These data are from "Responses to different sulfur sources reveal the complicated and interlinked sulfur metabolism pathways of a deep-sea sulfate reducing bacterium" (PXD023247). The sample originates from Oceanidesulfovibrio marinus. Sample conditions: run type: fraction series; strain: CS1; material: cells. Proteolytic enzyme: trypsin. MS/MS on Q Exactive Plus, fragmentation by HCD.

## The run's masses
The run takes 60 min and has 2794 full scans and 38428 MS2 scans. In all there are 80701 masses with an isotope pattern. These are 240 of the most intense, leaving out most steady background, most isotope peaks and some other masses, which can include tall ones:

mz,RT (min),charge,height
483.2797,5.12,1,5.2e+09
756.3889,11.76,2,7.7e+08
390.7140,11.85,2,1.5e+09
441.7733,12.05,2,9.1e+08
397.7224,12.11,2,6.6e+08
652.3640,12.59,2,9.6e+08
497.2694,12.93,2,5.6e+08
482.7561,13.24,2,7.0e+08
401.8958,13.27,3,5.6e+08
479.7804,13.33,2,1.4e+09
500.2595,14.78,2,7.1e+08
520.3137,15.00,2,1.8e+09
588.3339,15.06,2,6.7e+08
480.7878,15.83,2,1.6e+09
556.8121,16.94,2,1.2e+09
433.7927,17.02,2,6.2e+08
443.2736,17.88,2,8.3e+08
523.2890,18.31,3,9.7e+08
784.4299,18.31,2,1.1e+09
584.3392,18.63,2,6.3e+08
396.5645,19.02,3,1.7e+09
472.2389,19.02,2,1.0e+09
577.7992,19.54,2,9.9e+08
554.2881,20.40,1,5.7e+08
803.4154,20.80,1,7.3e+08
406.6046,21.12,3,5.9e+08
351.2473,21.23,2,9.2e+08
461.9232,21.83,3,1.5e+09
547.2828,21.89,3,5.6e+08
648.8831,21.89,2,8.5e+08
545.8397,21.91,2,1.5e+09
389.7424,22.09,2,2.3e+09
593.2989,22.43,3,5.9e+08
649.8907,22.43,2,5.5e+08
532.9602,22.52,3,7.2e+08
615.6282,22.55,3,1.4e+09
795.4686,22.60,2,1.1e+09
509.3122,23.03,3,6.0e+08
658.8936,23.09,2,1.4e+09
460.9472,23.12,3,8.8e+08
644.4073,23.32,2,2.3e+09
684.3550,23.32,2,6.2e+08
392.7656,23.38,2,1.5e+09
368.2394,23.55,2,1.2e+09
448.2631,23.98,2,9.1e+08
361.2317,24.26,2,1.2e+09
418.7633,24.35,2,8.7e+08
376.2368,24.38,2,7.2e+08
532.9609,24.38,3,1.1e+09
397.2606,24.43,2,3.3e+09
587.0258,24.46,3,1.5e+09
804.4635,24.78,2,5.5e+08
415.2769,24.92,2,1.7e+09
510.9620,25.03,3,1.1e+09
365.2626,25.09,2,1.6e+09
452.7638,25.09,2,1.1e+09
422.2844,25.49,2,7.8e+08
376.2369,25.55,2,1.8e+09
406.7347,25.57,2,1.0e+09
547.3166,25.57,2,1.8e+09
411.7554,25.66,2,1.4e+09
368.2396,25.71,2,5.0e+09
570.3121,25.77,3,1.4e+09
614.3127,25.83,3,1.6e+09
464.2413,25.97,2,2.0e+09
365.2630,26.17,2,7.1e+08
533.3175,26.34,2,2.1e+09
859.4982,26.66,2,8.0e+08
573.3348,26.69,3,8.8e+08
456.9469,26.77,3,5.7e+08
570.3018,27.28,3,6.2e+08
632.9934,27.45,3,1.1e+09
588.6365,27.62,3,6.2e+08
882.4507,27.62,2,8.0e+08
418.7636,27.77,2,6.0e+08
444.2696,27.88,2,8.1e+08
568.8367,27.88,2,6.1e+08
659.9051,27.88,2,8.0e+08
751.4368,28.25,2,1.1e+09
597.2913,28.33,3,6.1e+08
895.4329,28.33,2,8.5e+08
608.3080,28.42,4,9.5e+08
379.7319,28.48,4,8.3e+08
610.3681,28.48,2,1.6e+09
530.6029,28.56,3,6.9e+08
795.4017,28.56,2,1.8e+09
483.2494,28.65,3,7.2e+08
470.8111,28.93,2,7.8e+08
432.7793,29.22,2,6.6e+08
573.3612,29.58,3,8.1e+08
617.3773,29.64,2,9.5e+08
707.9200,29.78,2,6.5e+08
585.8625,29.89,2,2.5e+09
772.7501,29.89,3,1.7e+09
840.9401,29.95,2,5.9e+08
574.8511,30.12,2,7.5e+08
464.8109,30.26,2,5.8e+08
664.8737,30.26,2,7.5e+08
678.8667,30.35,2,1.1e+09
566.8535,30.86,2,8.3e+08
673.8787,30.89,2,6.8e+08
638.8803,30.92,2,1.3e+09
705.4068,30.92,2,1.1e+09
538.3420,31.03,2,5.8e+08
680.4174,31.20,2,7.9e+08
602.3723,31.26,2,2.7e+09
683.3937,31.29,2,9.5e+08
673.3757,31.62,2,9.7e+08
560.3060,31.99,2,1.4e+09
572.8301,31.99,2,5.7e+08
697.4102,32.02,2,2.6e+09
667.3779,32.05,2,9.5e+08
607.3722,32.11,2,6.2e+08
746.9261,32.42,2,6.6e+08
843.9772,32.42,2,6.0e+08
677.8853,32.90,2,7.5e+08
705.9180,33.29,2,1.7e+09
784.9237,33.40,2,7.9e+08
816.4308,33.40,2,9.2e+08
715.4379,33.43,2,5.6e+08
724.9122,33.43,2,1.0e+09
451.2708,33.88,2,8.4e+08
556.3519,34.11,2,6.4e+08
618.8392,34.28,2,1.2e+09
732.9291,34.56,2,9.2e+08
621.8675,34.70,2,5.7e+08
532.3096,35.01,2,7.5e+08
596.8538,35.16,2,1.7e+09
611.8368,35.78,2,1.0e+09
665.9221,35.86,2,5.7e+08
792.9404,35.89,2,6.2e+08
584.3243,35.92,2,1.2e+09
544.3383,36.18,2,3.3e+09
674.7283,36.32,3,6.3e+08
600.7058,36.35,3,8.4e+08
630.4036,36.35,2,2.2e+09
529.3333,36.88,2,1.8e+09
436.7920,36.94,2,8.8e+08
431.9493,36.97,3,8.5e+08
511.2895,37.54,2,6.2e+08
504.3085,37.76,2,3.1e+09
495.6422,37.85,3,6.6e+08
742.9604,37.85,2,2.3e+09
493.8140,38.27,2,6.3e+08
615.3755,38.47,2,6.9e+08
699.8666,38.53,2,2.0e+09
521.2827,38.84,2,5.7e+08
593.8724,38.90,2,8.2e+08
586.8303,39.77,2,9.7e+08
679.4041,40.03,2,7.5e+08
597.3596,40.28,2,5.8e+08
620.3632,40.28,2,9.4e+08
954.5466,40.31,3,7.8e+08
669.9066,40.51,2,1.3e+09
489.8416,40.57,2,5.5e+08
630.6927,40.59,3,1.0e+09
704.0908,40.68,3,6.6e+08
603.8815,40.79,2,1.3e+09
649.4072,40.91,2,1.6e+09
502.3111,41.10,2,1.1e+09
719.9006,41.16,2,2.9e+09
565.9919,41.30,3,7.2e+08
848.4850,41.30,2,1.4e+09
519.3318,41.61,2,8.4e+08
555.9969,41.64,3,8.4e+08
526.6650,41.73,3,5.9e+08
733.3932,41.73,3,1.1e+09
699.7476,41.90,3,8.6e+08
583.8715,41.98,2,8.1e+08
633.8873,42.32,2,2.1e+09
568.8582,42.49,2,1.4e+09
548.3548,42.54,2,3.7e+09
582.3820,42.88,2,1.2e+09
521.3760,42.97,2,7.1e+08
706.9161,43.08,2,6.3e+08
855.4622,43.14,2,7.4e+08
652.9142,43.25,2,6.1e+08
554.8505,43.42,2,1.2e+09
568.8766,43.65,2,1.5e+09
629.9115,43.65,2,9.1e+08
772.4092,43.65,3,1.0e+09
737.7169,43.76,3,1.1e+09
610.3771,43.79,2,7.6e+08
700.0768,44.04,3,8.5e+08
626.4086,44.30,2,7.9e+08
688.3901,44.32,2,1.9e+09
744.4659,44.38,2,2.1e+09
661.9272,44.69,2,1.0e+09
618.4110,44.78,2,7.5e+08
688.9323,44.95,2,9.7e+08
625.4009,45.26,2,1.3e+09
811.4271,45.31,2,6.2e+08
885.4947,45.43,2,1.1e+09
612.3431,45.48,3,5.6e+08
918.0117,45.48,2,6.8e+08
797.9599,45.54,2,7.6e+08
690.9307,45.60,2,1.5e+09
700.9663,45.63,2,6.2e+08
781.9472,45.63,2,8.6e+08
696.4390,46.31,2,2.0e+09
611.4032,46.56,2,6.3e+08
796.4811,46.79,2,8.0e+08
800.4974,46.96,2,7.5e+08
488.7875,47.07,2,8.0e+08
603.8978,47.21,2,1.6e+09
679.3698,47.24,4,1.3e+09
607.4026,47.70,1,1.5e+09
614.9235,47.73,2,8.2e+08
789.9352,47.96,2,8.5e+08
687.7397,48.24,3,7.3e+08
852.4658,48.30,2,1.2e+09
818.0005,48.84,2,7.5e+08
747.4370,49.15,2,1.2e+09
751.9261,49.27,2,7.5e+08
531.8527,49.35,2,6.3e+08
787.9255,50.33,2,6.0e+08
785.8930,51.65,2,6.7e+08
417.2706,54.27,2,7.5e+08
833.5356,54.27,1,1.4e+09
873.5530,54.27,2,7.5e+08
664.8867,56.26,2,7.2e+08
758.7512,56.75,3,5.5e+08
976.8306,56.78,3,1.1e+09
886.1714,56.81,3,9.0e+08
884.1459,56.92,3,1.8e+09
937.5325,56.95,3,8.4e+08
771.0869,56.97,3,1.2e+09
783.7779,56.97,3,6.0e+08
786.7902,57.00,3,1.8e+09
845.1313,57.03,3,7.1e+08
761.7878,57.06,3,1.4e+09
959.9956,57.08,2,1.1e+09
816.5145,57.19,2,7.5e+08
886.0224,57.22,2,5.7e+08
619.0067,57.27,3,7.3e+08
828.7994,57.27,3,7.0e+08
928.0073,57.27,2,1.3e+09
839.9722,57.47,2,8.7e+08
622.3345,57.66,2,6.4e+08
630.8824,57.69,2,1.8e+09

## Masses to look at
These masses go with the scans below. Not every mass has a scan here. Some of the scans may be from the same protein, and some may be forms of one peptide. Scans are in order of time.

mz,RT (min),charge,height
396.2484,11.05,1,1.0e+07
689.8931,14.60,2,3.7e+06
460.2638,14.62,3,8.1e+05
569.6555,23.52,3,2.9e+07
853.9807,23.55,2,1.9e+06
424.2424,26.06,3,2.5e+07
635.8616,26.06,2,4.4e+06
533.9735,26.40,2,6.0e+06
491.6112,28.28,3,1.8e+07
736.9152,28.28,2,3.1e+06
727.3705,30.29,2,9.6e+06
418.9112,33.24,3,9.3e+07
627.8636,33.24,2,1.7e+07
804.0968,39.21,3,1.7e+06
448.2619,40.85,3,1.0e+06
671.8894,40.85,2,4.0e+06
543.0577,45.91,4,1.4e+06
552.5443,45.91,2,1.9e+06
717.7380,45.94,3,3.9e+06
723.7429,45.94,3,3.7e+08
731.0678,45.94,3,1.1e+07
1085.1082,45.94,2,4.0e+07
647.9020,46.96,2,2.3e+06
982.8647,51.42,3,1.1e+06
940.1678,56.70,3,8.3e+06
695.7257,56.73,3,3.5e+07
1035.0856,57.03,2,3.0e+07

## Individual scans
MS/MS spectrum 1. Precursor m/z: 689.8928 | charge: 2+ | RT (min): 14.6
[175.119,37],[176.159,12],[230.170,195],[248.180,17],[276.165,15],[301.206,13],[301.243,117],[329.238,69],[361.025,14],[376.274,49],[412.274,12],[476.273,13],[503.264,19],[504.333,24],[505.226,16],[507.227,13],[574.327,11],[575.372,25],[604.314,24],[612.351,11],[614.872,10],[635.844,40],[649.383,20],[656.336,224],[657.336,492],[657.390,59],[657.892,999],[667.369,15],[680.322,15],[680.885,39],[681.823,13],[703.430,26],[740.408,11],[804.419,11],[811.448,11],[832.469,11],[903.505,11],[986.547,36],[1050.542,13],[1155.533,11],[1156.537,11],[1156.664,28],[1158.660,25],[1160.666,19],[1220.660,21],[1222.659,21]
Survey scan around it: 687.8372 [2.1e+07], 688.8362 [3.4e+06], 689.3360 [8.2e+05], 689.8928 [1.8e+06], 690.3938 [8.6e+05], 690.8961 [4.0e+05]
Top hit: (tmt)-VM(ox)AEQAQK(tmt) - strong, 90%
Protein: Acetylornithine aminotransferase (argD, A0A6P1ZEB4)
Assigned peaks:
- tag ion, 230.170
- a1+, 301.243
- b1+, 329.238
- y1+, 376.274
- b2-CH4SO+, 412.274
- b2+, 476.273
- y2+, 504.333
- y3+, 575.372
- b4-CH4SO+, 612.351
- p-CH4SO++, 657.892
- p-H2O++, 680.885
- y4+, 703.430
- b5-CH4SO+, 740.408
- b6-CH4SO+, 811.448
- y5+, 832.469
- y6+, 903.505
- y7-CH4SO+, 986.547
- y7+, 1050.542

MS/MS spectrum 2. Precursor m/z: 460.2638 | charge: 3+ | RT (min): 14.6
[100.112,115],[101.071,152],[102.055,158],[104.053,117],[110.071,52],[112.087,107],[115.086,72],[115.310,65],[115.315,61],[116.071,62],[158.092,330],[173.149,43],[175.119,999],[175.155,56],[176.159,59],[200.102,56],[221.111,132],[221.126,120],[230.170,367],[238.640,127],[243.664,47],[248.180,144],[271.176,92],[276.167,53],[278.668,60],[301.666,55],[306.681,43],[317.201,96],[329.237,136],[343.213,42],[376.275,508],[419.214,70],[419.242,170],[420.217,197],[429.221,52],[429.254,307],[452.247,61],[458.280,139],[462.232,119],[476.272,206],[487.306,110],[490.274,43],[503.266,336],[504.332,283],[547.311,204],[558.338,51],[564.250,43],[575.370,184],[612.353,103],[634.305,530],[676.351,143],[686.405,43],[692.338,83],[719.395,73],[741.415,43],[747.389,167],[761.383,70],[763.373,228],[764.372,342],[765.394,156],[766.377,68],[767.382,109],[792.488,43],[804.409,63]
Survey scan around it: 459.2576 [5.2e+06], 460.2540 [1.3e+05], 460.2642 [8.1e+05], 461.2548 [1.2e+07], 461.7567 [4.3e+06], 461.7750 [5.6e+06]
The same neutral mass as scan 1, at another charge and at about the same time. The peaks in common include that scan's b1+, b2+, y1+, y2+ and y3+.
Top hit: (tmt)-VM(ox)AEQAQK(tmt) - very strong, 99%
Protein: Acetylornithine aminotransferase (argD, A0A6P1ZEB4)
Assigned peaks:
- immonium Q, 101.071
- immonium E, 102.055
- immonium M, 104.053
- tag ion, 230.170
- b1+, 329.237
- y1+, 376.275
- b2+, 476.272
- y2-NH3+, 487.306
- y2+, 504.332
- b3+, 547.311
- y3-NH3+, 558.338
- y3+, 575.370
- b4-CH4SO+, 612.353
- b4+, 676.351
- y4-NH3+, 686.405
- b5+, 804.409

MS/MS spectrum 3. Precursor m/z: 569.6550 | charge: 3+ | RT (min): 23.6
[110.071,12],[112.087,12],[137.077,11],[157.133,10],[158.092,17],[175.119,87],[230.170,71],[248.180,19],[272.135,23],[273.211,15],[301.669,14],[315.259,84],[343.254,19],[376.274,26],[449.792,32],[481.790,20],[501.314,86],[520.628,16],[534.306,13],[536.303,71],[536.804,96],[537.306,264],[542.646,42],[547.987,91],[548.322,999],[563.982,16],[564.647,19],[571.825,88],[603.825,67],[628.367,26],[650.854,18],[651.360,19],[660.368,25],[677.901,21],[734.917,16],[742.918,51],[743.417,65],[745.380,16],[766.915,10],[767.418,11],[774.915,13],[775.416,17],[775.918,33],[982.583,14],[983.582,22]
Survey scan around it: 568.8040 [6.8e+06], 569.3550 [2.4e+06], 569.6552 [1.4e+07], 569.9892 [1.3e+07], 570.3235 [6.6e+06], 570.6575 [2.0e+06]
Top hit: (tmt)-IM(ox)K(tmt)DEDLVNR - very strong, 99%
Protein: Acetylornithine aminotransferase (argD, A0A6P1ZEB4)
Assigned peaks:
- immonium R-NH3, 112.087
- y1-NH3+, 158.092
- y1+, 175.119
- tag ion, 230.170
- y2-NH3+, 272.135
- a1+, 315.259
- b1+, 343.254
- b4++, 481.790
- y4+, 501.314
- b5-H2O++, 537.306
- p-CH4SO+++, 548.322
- p-NH3+++, 563.982
- b6++, 603.825
- b7-H2O++, 651.360
- b7++, 660.368
- y6+, 745.380
- b9++, 766.915
- b9++ iso1, 767.418

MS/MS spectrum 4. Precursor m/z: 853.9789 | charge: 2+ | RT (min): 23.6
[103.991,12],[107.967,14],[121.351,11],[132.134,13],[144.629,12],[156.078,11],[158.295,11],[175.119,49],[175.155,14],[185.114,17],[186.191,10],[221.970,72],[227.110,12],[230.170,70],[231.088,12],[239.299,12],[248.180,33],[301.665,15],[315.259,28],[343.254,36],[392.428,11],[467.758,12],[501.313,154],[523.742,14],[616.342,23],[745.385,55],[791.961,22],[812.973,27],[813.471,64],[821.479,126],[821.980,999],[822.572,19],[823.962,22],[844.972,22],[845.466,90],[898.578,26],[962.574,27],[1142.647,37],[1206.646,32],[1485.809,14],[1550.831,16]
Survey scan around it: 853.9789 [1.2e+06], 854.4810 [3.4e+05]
Same neutral mass as scan 3, at another charge and at about the same time. The peaks in common include that scan's b1+, y1+, y4+ and y6+.
Top hit: (tmt)-IM(ox)K(tmt)DEDLVNR - very strong, 99%
Protein: Acetylornithine aminotransferase (argD, A0A6P1ZEB4)
Assigned peaks:
- y1+, 175.119
- tag ion, 230.170
- a1+, 315.259
- b1+, 343.254
- y4+, 501.313
- y5+, 616.342
- y6+, 745.385
- p-CH4SO++, 821.980
- p-H2O++, 844.972
- p-NH3++, 845.466
- b4-CH4SO+, 898.578
- b4+, 962.574
- b6-CH4SO+, 1142.647
- b6+, 1206.646

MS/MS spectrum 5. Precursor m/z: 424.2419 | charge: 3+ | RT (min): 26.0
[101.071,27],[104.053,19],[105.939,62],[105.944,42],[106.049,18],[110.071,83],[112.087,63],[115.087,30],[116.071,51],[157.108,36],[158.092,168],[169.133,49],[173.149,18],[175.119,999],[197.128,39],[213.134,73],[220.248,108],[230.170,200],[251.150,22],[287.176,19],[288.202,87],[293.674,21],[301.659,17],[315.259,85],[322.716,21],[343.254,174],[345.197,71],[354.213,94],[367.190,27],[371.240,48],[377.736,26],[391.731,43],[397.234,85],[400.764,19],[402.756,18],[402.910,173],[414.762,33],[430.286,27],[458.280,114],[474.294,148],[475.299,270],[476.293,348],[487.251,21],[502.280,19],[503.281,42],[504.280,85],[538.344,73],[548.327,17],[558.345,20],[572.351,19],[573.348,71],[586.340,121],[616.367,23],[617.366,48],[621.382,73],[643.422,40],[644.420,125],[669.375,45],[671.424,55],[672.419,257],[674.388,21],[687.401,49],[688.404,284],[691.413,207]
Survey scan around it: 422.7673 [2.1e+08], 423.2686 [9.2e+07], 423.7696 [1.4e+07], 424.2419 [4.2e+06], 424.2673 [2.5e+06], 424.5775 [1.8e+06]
Top hit: (tmt)-DLQM(ox)IHLR - very strong, 99%
Protein: NADH-quinone oxidoreductase subunit C (DQK91_08935, A0A6P1ZKU9)
Assigned peaks:
- immonium Q, 101.071
- immonium M, 104.053
- immonium H, 110.071
- immonium R-NH3, 112.087
- y1-H2O+, 157.108
- y1-NH3+, 158.092
- y1+, 175.119
- y3++, 213.134
- tag ion, 230.170
- y2+, 288.202
- b1+, 345.197
- p-CH4SO+++, 402.910
- a2+, 430.286
- b2+, 458.280
- y4+, 538.344
- a3+, 558.345
- b3+, 586.340
- y5-CH4SO+, 621.382
- b4-CH4SO+, 669.375

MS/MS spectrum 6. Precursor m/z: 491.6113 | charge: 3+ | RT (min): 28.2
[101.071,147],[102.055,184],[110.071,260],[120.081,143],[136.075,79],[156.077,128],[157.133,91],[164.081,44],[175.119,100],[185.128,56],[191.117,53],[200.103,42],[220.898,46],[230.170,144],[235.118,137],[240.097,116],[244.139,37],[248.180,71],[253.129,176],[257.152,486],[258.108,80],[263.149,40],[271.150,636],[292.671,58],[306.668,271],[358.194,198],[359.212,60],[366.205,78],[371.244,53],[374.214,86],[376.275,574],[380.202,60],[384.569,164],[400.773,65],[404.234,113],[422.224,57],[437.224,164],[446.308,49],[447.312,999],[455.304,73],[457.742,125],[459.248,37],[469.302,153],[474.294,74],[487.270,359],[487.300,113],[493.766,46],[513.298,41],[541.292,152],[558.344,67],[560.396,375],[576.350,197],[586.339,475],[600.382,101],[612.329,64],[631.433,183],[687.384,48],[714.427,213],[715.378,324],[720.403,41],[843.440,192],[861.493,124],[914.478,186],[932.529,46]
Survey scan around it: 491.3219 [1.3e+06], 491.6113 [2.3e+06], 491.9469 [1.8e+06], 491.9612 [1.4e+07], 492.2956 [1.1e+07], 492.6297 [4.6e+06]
Top hit: (tmt)-SSHAFNLLQAR - very strong, 99%
Protein: Glycine--tRNA ligase alpha subunit (glyQ, A0ABX6ND82)
Assigned peaks:
- immonium Q, 101.071
- immonium H, 110.071
- immonium F, 120.081
- y1+, 175.119
- tag ion, 230.170
- b3++, 271.150
- b4++, 306.668
- y3+, 374.214
- b5++, 380.202
- b2+, 404.234
- b6++, 437.224
- y4+, 487.300
- b7++, 493.766
- a3+, 513.298
- b3+, 541.292
- y5+, 600.382
- b4+, 612.329
- y6+, 714.427
- y7+, 861.493
- y8+, 932.529

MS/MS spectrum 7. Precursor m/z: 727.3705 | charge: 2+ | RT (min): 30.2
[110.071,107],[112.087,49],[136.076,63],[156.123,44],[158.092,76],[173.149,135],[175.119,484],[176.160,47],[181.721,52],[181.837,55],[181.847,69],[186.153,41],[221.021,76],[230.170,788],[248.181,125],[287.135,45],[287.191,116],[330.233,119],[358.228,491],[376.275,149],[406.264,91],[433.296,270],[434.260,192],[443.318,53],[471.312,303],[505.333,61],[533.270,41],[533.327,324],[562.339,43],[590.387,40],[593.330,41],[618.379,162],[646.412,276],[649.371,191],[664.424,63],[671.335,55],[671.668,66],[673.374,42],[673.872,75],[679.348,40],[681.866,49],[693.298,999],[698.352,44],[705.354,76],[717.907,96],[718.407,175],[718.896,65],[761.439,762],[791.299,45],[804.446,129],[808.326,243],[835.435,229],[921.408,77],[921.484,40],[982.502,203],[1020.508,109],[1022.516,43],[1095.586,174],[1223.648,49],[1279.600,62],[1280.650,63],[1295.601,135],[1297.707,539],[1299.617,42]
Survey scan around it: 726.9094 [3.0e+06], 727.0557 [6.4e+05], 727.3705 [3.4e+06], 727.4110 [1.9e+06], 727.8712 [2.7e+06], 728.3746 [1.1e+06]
Top hit: (tmt)-GFVLN(deam)C(cam)TQER - very strong, 99%
Protein: Acetylornithine aminotransferase (argD, A0A6P1ZEB4)
Assigned peaks:
- immonium R-NH3, 112.087
- y1-NH3+, 158.092
- y1+, 175.119
- tag ion, 230.170
- y2-NH3+, 287.135
- b1+, 287.191
- a2+, 406.264
- b2+, 434.260
- a3+, 505.333
- y4+, 533.270
- b3+, 533.327
- b4+, 646.412
- y5+, 693.298
- b5+, 761.439
- y6-NH3+, 791.299
- y6+, 808.326
- y7+, 921.408
- b7+, 1022.516

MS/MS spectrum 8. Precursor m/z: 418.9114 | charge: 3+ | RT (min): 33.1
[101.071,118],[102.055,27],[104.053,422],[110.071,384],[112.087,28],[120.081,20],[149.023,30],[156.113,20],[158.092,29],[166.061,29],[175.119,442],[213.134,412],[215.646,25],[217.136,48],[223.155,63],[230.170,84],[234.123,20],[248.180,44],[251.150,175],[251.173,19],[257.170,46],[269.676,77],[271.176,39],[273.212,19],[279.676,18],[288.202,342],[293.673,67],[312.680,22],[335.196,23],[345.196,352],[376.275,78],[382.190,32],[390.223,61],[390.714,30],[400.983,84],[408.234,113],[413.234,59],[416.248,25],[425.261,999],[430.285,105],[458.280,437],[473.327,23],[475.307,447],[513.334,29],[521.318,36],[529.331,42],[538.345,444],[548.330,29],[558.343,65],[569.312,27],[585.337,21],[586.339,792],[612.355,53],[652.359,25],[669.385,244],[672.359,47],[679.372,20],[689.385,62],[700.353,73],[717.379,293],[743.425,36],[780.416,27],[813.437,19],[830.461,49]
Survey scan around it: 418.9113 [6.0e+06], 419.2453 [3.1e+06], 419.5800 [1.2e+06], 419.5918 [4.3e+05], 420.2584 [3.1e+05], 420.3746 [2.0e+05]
Against scan 5, this peptide measures about 15.99 Da lighter. Shared peaks include that scan's b1+, b2+, b3+, y1+, y2+, y3++ and y4+.
Top hit: (tmt)-DLQMIHLR - very strong, 99%
Protein: NADH-quinone oxidoreductase subunit C (DQK91_08935, A0A6P1ZKU9)
Assigned peaks:
- immonium Q, 101.071
- immonium M, 104.053
- immonium H, 110.071
- immonium R-NH3, 112.087
- y1-NH3+, 158.092
- y1+, 175.119
- y3++, 213.134
- IH-CO internal, 223.155
- tag ion, 230.170
- IH internal, 251.150
- y4++, 269.676
- y2-NH3+, 271.176
- y2+, 288.202
- y5++, 335.196
- b1+, 345.196
- MIH internal, 382.190
- y6-NH3++, 390.714
- y3-NH3+, 408.234
- p-NH3+++, 413.234
- y3+, 425.261
- a2+, 430.285
- b2+, 458.280
- y4-NH3+, 521.318
- y4+, 538.345
- a3+, 558.343
- b3-NH3+, 569.312
- b3+, 586.339
- y5-NH3+, 652.359
- y5+, 669.385
- a4+, 689.385
- b4-NH3+, 700.353
- b4+, 717.379
- y6-NH3+, 780.416
- b5-NH3+, 813.437
- b5+, 830.461

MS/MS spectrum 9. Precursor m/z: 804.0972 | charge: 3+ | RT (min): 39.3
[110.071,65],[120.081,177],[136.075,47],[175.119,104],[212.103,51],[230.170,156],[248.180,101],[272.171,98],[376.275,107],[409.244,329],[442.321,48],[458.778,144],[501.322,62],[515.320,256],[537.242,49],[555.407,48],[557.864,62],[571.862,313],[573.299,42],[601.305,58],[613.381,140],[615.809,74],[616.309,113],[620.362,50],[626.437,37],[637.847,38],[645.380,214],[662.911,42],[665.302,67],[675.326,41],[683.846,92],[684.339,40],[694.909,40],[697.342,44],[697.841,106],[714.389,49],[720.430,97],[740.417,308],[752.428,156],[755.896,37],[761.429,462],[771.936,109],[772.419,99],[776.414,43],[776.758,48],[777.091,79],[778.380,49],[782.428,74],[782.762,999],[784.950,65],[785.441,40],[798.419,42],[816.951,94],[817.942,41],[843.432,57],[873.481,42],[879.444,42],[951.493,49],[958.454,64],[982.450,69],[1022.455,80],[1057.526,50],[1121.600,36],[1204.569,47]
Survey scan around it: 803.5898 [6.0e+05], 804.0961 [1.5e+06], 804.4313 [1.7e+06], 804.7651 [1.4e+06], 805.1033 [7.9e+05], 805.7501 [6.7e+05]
Top hit: (tmt)-DK(tmt)DVLLM(ox)VDEIQTGM(ox)GR - very strong, 99%
Protein: Acetylornithine aminotransferase (argD, A0A6P1ZEB4)
Assigned peaks:
- y1+, 175.119
- tag ion, 230.170
- b3++, 409.244
- b4++, 458.778
- b5++, 515.320
- y5+, 537.242
- b6++, 571.862
- y6-CH4SO+, 601.305
- b7++, 645.380
- y6+, 665.302
- b8++, 694.909
- y7-CH4SO+, 714.389
- b9++, 752.428
- y7+, 778.380
- p-CH4SO+++, 782.762
- p-NH3+++, 798.419
- b10++, 816.951
- y8-CH4SO+, 843.432
- y9-CH4SO+, 958.454
- y9+, 1022.455
- y10-CH4SO+, 1057.526

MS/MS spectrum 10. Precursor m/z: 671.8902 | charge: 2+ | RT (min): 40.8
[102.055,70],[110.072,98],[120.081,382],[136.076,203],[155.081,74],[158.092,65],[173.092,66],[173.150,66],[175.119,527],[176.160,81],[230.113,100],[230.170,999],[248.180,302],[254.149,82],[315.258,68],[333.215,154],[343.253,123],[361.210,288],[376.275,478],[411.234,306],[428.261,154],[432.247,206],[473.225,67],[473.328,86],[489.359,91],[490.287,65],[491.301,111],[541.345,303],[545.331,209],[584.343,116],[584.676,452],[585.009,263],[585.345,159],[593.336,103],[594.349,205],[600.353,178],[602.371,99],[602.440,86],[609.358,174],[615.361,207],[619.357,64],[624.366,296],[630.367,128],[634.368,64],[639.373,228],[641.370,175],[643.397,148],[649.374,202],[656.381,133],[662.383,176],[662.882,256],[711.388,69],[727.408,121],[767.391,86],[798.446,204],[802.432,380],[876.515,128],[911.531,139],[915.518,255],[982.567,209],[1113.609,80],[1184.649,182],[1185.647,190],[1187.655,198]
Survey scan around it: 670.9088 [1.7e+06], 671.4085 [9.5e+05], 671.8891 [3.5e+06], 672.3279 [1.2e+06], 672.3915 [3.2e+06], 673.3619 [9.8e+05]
Top hit: (tmt)-MALAGELPGVR - very strong, 99%
Protein: Small ribosomal subunit protein uS14 (rpsZ, A0A6P1ZCT5)
Assigned peaks:
- immonium E, 102.055
- y1-NH3+, 158.092
- y1+, 175.119
- tag ion, 230.170
- PGV internal, 254.149
- a1+, 333.215
- b1+, 361.210
- y4-NH3+, 411.234
- y4+, 428.261
- b2+, 432.247
- y5+, 541.345
- b3+, 545.331
- p-H2O++, 662.882
- y7+, 727.408
- y8+, 798.446
- b6+, 802.432
- y9+, 911.531
- b7+, 915.518
- y10+, 982.567

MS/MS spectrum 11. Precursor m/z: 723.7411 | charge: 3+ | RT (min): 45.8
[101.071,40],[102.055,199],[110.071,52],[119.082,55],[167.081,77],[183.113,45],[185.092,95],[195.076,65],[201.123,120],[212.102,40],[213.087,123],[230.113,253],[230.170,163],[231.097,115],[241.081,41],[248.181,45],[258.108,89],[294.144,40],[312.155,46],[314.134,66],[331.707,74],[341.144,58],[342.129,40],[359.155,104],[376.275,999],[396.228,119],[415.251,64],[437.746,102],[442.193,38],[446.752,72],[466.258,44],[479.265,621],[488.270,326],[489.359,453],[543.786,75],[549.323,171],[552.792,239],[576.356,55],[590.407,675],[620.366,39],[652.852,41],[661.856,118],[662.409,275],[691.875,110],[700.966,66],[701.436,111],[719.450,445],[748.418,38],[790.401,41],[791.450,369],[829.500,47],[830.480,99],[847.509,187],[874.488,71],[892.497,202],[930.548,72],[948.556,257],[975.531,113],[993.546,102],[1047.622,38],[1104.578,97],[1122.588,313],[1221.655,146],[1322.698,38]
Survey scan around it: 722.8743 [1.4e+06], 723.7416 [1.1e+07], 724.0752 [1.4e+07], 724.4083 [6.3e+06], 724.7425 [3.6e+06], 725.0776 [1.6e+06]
Top hit: (tmt)-ATFLETTEVTQETLK(tmt) - very strong, 99%
Protein: NADH-quinone oxidoreductase subunit C (DQK91_08935, A0A6P1ZKU9)
Assigned peaks:
- immonium Q, 101.071
- immonium E, 102.055
- VT-H2O internal, 183.113
- VT internal, 201.123
- TQ-H2O internal, 212.102
- ET-H2O internal, 213.087
- TQ internal, 230.113
- tag ion, 230.170
- ET internal, 231.097
- QE internal, 258.108
- TQE-H2O internal, 341.144
- TQE internal, 359.155
- y1+, 376.275
- y5-H2O++, 415.251
- y2+, 489.359
- b3+, 549.323
- y3+, 590.407
- b4+, 662.409
- y4-H2O+, 701.436
- y4+, 719.450
- b5+, 791.450
- y5-H2O+, 829.500
- y5-NH3+, 830.480
- y5+, 847.509
- b6-H2O+, 874.488
- b6+, 892.497
- y6-H2O+, 930.548
- y6+, 948.556
- b7-H2O+, 975.531
- b7+, 993.546
- y7+, 1047.622
- b8-H2O+, 1104.578
- b8+, 1122.588
- b9+, 1221.655
- b10+, 1322.698

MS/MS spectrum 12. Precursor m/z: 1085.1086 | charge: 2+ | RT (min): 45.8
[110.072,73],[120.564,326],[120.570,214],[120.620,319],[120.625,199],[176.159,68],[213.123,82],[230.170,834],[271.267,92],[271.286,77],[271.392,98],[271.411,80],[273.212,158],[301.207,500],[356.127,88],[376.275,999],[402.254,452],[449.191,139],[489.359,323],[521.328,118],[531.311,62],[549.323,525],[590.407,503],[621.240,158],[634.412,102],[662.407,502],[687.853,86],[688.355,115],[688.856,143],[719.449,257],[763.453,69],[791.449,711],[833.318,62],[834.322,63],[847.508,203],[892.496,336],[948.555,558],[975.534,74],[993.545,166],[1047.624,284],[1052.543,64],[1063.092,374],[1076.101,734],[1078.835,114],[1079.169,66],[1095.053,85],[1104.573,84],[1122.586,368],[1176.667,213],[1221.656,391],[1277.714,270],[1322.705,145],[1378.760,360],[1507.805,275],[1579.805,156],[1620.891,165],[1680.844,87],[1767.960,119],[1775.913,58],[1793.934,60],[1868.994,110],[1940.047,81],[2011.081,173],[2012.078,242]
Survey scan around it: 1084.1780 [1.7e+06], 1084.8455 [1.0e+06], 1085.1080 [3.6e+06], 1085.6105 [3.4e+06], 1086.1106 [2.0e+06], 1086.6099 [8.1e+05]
Same neutral mass as scan 11, in a different charge state and at about the same time. The peaks in common include scan 11's b10+, y1+, y2+, y3+, y4+, y5+, y6+ and y7+.
Top hit: (tmt)-ATFLETTEVTQETLK(tmt) - very strong, 99%
Protein: NADH-quinone oxidoreductase subunit C (DQK91_08935, A0A6P1ZKU9)
Assigned peaks:
- tag ion, 230.170
- a1+, 273.212
- b1+, 301.207
- y1+, 376.275
- b2+, 402.254
- y2+, 489.359
- a3+, 521.328
- b3-H2O+, 531.311
- b3+, 549.323
- y3+, 590.407
- a4+, 634.412
- b4+, 662.407
- y4+, 719.449
- a5+, 763.453
- b5+, 791.449
- y5+, 847.508
- b6+, 892.496
- y6+, 948.555
- b7-H2O+, 975.534
- b7+, 993.545
- y7+, 1047.624
- p-H2O++, 1076.101
- b8-H2O+, 1104.573
- b8+, 1122.586
- y8+, 1176.667
- b9+, 1221.656
- y9+, 1277.714
- b10+, 1322.705
- y10+, 1378.760
- y11+, 1507.805
- b12+, 1579.805
- y12+, 1620.891
- b13+, 1680.844
- y13+, 1767.960
- b14-H2O+, 1775.913
- b14+, 1793.934
- y14+, 1868.994

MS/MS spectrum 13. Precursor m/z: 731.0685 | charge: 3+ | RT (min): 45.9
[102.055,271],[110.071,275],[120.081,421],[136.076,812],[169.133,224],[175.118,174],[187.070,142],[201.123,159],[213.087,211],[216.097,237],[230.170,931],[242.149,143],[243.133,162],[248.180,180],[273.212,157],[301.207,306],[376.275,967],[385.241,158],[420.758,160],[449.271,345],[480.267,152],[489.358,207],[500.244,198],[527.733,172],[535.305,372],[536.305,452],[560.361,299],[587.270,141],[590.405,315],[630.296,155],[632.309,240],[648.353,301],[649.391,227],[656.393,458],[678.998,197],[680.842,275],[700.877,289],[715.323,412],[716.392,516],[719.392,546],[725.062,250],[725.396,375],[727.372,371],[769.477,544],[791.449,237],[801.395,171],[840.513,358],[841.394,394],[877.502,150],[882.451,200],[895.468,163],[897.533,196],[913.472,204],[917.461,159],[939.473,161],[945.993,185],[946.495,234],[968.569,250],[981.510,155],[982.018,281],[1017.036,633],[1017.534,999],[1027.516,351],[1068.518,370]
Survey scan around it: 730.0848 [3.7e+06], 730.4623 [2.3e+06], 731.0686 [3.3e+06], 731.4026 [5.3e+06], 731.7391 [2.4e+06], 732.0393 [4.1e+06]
Compared with scan 12, the neutral mass is about 21.98 Da heavier. Recurring here: scan 12's b1+, b5+, y1+, y2+ and y3+.
Top hit: (tmt)-ATFLETTEVTQETLK(tmt) plus a sodium ion in place of a proton (+21.982 Da), site not determined - strong, 90%
Protein: NADH-quinone oxidoreductase subunit C (DQK91_08935, A0A6P1ZKU9)
Assigned peaks:
- immonium E, 102.055
- immonium F, 120.081
- tag ion, 230.170
- a1+, 273.212
- b1+, 301.207
- y1+, 376.275
- y2+, 489.358
- y7++, 535.305
- y3+, 590.405
- y10++, 700.877
- p-H2O+++, 725.062
- p-NH3+++, 725.396
- b5+, 791.449
- y13++, 895.468
- y14++, 945.993
- y14++ iso1, 946.495

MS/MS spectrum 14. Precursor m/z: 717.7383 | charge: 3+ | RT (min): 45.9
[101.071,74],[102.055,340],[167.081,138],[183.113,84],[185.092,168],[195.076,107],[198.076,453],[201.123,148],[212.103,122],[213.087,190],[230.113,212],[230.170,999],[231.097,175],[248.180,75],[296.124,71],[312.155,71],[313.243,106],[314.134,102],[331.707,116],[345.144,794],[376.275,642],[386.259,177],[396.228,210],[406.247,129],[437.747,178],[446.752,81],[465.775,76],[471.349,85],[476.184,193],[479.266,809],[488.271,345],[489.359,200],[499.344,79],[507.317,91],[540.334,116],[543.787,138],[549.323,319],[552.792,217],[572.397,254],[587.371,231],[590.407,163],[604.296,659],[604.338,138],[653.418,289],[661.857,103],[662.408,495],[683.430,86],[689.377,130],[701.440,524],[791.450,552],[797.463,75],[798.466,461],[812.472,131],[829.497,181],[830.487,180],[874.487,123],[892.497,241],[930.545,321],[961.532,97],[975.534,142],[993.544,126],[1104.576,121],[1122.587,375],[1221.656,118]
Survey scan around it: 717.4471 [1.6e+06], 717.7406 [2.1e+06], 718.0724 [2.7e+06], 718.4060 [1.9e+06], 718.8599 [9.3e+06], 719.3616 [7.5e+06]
Against scan 11, the neutral mass is about 18.01 Da lighter. Recurring here: that scan's b5+, b6+, b7+, b8+, b9+, y1+, y2+ and y3+. Moved by the same mass: scan 11's y4+ to 701.440, y5+ to 829.497, y6+ to 930.545.
Top hit: (tmt)-ATFLETTEVTQE(-h2o)TLK(tmt) - weak, 55% or (tmt)-ATFLETTEVTQET(-h2o)LK(tmt) - very weak, 35%
The fragments leave the site open.
Protein: NADH-quinone oxidoreductase subunit C (DQK91_08935, A0A6P1ZKU9)
Assigned peaks (first sequence):
- immonium Q, 101.071
- immonium E, 102.055
- tag ion, 230.170
- y1+, 376.275
- y5-H2O++, 406.247
- y6++, 465.775
- y2-H2O+, 471.349
- y2+, 489.359
- b3+, 549.323
- y3-H2O+, 572.397
- y3+, 590.407
- b4+, 662.408
- y4-H2O+, 683.430
- y4+, 701.440
- b5+, 791.450
- y5-NH3+, 812.472
- y5+, 829.497
- b6-H2O+, 874.487
- b6+, 892.497
- y6+, 930.545
- b7-H2O+, 975.534
- b7+, 993.544
- b8-H2O+, 1104.576
- b8+, 1122.587
- b9+, 1221.656

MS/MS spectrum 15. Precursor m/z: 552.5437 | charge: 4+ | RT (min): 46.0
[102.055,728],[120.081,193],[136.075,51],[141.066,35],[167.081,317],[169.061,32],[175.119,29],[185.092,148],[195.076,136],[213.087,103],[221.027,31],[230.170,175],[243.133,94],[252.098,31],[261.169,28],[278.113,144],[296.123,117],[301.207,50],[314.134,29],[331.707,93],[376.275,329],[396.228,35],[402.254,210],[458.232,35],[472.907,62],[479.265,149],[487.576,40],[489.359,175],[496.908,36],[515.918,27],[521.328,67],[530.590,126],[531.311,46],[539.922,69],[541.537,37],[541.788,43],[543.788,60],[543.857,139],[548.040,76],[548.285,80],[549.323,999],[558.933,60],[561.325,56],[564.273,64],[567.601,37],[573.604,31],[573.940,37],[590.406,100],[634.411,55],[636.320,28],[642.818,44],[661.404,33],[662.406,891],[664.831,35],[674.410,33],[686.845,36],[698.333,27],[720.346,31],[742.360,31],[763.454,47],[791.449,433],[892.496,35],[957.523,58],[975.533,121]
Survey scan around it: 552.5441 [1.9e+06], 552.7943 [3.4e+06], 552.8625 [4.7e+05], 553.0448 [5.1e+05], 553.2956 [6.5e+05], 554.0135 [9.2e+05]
Relative to scan 12, the neutral mass is about 37.94 Da heavier. Recurring here: scan 12's b2+, b3+, b4+, b5+, b6+, y1+, y2+ and y3+.
Top hit: (tmt)-ATFLETTEVTQETLK(tmt) with a calcium ion in place of two protons (+37.947 Da) (unlocalised) - strong, 90%
Protein: NADH-quinone oxidoreductase subunit C (DQK91_08935, A0A6P1ZKU9)
Assigned peaks:
- immonium E, 102.055
- immonium F, 120.081
- tag ion, 230.170
- LE internal, 243.133
- b1+, 301.207
- y1+, 376.275
- b2+, 402.254
- y2+, 489.359
- a3+, 521.328
- b3-H2O+, 531.311
- p-H2O++++, 548.040
- p-NH3++++, 548.285
- b3+, 549.323
- y3+, 590.406
- a4+, 634.411
- b4+, 662.406
- a5+, 763.454
- b5+, 791.449
- b6+, 892.496
- b7-H2O+, 975.533

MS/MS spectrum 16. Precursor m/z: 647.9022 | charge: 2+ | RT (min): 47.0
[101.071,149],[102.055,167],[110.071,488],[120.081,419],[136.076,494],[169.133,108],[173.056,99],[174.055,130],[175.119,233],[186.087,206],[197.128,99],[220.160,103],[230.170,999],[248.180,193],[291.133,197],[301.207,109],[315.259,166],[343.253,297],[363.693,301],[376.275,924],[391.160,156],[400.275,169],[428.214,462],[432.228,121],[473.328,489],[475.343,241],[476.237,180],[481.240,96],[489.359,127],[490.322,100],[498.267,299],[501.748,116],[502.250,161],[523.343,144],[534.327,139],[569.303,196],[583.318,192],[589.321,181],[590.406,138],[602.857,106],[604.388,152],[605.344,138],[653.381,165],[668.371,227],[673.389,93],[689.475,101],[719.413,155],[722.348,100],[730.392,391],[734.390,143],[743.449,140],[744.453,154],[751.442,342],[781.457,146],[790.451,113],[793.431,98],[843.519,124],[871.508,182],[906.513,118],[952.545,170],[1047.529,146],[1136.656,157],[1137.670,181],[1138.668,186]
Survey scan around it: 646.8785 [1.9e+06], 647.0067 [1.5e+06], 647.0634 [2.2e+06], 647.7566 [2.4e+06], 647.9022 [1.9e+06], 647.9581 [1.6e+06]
Top hit: (tmt)-IC(cam)GLVFK(tmt) - weak, 40%
Protein: Acetylornithine aminotransferase (argD, A0A6P1ZEB4), if the peptide is right
Assigned peaks:
- immonium F, 120.081
- tag ion, 230.170
- a1+, 315.259
- b1+, 343.253
- y1+, 376.275
- y2+, 523.343
- b4+, 673.389
- y6+, 952.545

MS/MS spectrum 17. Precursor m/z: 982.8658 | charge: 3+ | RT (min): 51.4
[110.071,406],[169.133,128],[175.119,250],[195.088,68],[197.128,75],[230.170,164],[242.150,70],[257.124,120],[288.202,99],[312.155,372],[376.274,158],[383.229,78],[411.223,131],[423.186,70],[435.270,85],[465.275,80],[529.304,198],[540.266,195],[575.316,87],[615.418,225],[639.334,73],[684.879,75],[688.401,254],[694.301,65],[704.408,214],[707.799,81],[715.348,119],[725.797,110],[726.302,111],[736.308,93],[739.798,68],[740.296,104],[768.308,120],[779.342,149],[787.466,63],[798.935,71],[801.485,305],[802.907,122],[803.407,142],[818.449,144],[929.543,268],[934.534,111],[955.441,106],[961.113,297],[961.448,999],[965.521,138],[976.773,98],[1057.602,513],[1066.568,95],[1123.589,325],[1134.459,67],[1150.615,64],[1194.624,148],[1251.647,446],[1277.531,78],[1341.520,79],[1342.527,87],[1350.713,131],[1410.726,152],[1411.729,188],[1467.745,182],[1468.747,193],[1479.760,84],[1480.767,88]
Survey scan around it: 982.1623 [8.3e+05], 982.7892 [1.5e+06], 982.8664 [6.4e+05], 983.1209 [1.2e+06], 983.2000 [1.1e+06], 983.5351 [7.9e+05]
Top hit: K(tmt)GC(cam)IIQQPVDVEVGAGTFNPATFLR - strong, 95%
Protein: Glycine--tRNA ligase alpha subunit (glyQ, A0ABX6ND82)
Assigned peaks:
- y1+, 175.119
- tag ion, 230.170
- y2+, 288.202
- PVD internal, 312.155
- PVDV internal, 411.223
- y3+, 435.270
- b6++, 465.275
- b7++, 529.304
- PVDVE internal, 540.266
- b3+, 575.316
- PVDVEV internal, 639.334
- b10++, 684.879
- b4+, 688.401
- y6+, 704.408
- b12++, 798.935
- b5+, 801.485
- y7+, 818.449
- b6+, 929.543
- y8+, 965.521
- b7+, 1057.602
- y9+, 1066.568
- y10+, 1123.589
- y11+, 1194.624
- y12+, 1251.647
- y13+, 1350.713
- y14+, 1479.760
- y14+ iso1, 1480.767

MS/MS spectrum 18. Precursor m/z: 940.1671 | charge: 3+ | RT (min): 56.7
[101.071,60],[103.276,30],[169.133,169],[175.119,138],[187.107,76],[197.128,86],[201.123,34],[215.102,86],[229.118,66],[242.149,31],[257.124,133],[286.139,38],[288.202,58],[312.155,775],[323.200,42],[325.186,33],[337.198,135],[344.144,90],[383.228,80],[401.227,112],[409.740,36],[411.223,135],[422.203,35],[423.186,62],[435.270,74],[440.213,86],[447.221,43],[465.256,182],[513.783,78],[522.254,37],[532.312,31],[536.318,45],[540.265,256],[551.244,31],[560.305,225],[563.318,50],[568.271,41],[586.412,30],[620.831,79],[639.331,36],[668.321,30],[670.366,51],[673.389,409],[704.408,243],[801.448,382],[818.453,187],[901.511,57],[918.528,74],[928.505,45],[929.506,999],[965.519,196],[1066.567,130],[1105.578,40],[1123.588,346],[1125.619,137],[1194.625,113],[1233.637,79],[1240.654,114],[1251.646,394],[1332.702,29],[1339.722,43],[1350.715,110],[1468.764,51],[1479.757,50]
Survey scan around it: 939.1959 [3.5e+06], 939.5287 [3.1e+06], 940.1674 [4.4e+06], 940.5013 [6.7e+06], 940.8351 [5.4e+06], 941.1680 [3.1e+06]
Relative to scan 17, this peptide measures about 128.10 Da lighter. Shared peaks include that scan's y7+, y8+, y9+, y10+, y11+, y12+, y13+ and y14+. Shifted by that mass: scan 17's b3+ to 447.221 (b2+ here), b4+ to 560.305 (b3+ here), b5+ to 673.389 (b4+ here), b6+ to 801.448 (b5+ here), b7+ to 929.506 (b6+ here).
Top hit: (tmt)-GC(cam)IIQQPVDVEVGAGTFNPATFLR - very strong, 99%
Protein: Glycine--tRNA ligase alpha subunit (glyQ, A0ABX6ND82)
Assigned peaks:
- immonium Q, 101.071
- PV-CO internal, 169.133
- y1+, 175.119
- VD-CO internal, 187.107
- PV internal, 197.128
- VE-CO internal, 201.123
- VD internal, 215.102
- VE internal, 229.118
- IQ internal, 242.149
- QQ internal, 257.124
- EVG internal, 286.139
- y2+, 288.202
- PVD internal, 312.155
- QPV internal, 325.186
- DVE internal, 344.144
- PVDV internal, 411.223
- y3+, 435.270
- QPVD internal, 440.213
- b2+, 447.221
- a3+, 532.312
- y4+, 536.318
- PVDVE internal, 540.265
- b3+, 560.305
- PVDVEV internal, 639.331
- b4+, 673.389
- y6+, 704.408
- b5+, 801.448
- y7+, 818.453
- a6+, 901.511
- b6+, 929.506
- y8+, 965.519
- y9+, 1066.567
- y10-H2O+, 1105.578
- y10+, 1123.588
- b8+, 1125.619
- y11+, 1194.625
- y12-H2O+, 1233.637
- b9+, 1240.654
- y12+, 1251.646
- y13-H2O+, 1332.702
- b10+, 1339.722
- y13+, 1350.715
- b11+, 1468.764
- y14+, 1479.757

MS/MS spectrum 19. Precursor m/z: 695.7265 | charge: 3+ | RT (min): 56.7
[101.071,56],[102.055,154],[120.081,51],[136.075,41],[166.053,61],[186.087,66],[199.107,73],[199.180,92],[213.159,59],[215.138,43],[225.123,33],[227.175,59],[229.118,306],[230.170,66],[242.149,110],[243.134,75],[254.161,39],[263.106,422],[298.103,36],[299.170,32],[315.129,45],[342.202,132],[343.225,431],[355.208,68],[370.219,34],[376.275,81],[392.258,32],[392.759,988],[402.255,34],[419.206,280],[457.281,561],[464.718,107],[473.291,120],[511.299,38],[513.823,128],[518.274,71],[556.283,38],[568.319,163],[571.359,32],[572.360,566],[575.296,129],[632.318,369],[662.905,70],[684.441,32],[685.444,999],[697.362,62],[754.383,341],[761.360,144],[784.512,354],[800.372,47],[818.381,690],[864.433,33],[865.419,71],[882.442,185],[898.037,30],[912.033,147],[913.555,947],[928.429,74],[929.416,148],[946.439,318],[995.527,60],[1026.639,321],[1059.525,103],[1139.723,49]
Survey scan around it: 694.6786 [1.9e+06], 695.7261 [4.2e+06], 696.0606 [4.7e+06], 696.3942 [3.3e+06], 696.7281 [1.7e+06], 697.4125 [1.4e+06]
Top hit: (tmt)-TAAVLVELIQGEGGVRPM(ox) - very strong, 99%
Protein: Acetylornithine aminotransferase (argD, A0A6P1ZEB4)
Assigned peaks:
- immonium Q, 101.071
- immonium E, 102.055
- y1+, 166.053
- QG internal, 186.087
- y2-CH4SO+, 199.107
- LI-CO internal, 199.180
- VL internal, 213.159
- EL-CO internal, 215.138
- EL-H2O internal, 225.123
- LI internal, 227.175
- VE internal, 229.118
- tag ion, 230.170
- IQ internal, 242.149
- EL internal, 243.134
- RP internal, 254.161
- y2+, 263.106
- IQG internal, 299.170
- QGE internal, 315.129
- LVE internal, 342.202
- y3-CH4SO+, 355.208
- GGVR internal, 370.219
- b2+, 402.255
- y3+, 419.206
- y9-H2O++, 464.718
- b3+, 473.291
- y5-CH4SO+, 511.299
- y4+, 518.274
- y6-CH4SO+, 568.319
- b4+, 572.360
- y5+, 575.296
- y6+, 632.318
- b5+, 685.444
- y7-CH4SO+, 697.362
- y8-CH4SO+, 754.383
- y7+, 761.360
- b6+, 784.512
- y8-H2O+, 800.372
- y8+, 818.381
- y9-CH4SO+, 882.442
- b16++, 912.033
- b7+, 913.555
- y9-H2O+, 928.429
- y9-NH3+, 929.416
- y9+, 946.439
- y10-CH4SO+, 995.527
- b8+, 1026.639
- y10+, 1059.525
- b9+, 1139.723

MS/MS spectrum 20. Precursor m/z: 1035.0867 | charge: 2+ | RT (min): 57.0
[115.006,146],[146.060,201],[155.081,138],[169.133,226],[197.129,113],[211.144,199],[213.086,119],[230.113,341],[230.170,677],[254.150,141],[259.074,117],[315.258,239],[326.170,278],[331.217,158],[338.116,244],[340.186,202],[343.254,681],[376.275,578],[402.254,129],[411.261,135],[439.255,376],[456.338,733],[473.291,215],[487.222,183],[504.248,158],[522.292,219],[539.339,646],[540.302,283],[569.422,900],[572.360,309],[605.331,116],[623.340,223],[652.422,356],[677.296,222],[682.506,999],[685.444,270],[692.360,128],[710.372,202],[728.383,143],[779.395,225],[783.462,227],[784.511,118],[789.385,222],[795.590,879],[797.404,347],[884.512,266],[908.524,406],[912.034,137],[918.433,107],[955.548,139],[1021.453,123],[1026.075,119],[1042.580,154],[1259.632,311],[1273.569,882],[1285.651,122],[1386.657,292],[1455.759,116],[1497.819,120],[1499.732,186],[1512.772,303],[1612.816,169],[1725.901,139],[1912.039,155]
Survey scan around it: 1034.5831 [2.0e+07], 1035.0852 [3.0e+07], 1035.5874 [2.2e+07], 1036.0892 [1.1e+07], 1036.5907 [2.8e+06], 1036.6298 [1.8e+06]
Against scan 19, this peptide measures about 16.00 Da lighter. Shared peaks include scan 19's b2+, b3+, b4+, b5+, b6+ and b16++.
Top hit: (tmt)-TAAVLVELIQGEGGVRPM - moderate, 80%
Protein: Acetylornithine aminotransferase (argD, A0A6P1ZEB4), if the peptide is right
Assigned peaks:
- tag ion, 230.170
- b1+, 331.217
- b2+, 402.254
- b3+, 473.291
- b4+, 572.360
- b5+, 685.444
- b6+, 784.511
- b16++, 912.034
- p-H2O++, 1026.075
- y12+, 1285.651
- y14+, 1497.819

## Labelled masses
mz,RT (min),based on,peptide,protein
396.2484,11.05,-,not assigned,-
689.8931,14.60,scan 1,(tmt)-VM(ox)AEQAQK(tmt),argD
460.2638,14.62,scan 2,(tmt)-VM(ox)AEQAQK(tmt),argD
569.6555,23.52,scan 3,(tmt)-IM(ox)K(tmt)DEDLVNR,argD
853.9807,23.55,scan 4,(tmt)-IM(ox)K(tmt)DEDLVNR,argD
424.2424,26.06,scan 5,(tmt)-DLQM(ox)IHLR,NADH-quinone oxidoreductase subunit C (A0A6P1ZKU9)
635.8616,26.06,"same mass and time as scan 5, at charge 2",(tmt)-DLQM(ox)IHLR,NADH-quinone oxidoreductase subunit C (A0A6P1ZKU9)
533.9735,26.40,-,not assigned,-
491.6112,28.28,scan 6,(tmt)-SSHAFNLLQAR,glyQ
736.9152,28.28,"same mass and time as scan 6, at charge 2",(tmt)-SSHAFNLLQAR,glyQ
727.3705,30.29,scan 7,(tmt)-GFVLN(deam)C(cam)TQER,argD
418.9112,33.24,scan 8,(tmt)-DLQMIHLR,NADH-quinone oxidoreductase subunit C (A0A6P1ZKU9)
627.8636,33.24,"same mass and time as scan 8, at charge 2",(tmt)-DLQMIHLR,NADH-quinone oxidoreductase subunit C (A0A6P1ZKU9)
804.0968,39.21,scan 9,(tmt)-DK(tmt)DVLLM(ox)VDEIQTGM(ox)GR,argD
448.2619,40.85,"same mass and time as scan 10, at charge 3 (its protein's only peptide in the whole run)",(tmt)-MALAGELPGVR,rpsZ (rests on one peptide)
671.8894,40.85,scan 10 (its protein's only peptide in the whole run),(tmt)-MALAGELPGVR,rpsZ (rests on one peptide)
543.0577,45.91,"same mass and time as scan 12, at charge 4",(tmt)-ATFLETTEVTQETLK(tmt),NADH-quinone oxidoreductase subunit C (A0A6P1ZKU9)
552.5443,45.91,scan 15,"(tmt)-ATFLETTEVTQETLK(tmt) plus a calcium ion in place of two protons (+37.947 Da), site not determined",NADH-quinone oxidoreductase subunit C (A0A6P1ZKU9)
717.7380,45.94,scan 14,(tmt)-ATFLETTEVTQE(-h2o)TLK(tmt) (site uncertain),NADH-quinone oxidoreductase subunit C (A0A6P1ZKU9)
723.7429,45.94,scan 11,(tmt)-ATFLETTEVTQETLK(tmt),NADH-quinone oxidoreductase subunit C (A0A6P1ZKU9)
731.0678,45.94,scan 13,"(tmt)-ATFLETTEVTQETLK(tmt) and a sodium ion in place of a proton (+21.982 Da), position not fixed by the fragments",NADH-quinone oxidoreductase subunit C (A0A6P1ZKU9)
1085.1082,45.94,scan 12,(tmt)-ATFLETTEVTQETLK(tmt),NADH-quinone oxidoreductase subunit C (A0A6P1ZKU9)
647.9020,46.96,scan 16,(tmt)-IC(cam)GLVFK(tmt) (only a guess),"argD, if the peptide is right"
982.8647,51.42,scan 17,K(tmt)GC(cam)IIQQPVDVEVGAGTFNPATFLR,glyQ
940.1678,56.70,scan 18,(tmt)-GC(cam)IIQQPVDVEVGAGTFNPATFLR,glyQ
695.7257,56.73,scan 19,(tmt)-TAAVLVELIQGEGGVRPM(ox),argD
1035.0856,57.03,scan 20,(tmt)-TAAVLVELIQGEGGVRPM (uncertain),"argD, if the peptide is right"

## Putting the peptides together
- Scans 1, 2, 3, 4, 7, 9 and 19: 5 peptides of Acetylornithine aminotransferase (argD, A0A6P1ZEB4). These scans cover residues 65-72, 186-203, 217-233, 300-309 and 361-370 of its 398 residues. Scans 16 and 20 may belong here too.
- Scans 5, 8, 11, 12, 13, 14 and 15: 2 peptides of NADH-quinone oxidoreductase subunit C (DQK91_08935, A0A6P1ZKU9). These scans cover residues 2-16 and 51-58 of its 124 residues.
- Scans 6, 17 and 18: 3 peptides of Glycine--tRNA ligase alpha subunit (glyQ, A0ABX6ND82). These scans cover residues 17-41 and 239-249 of its 293 residues.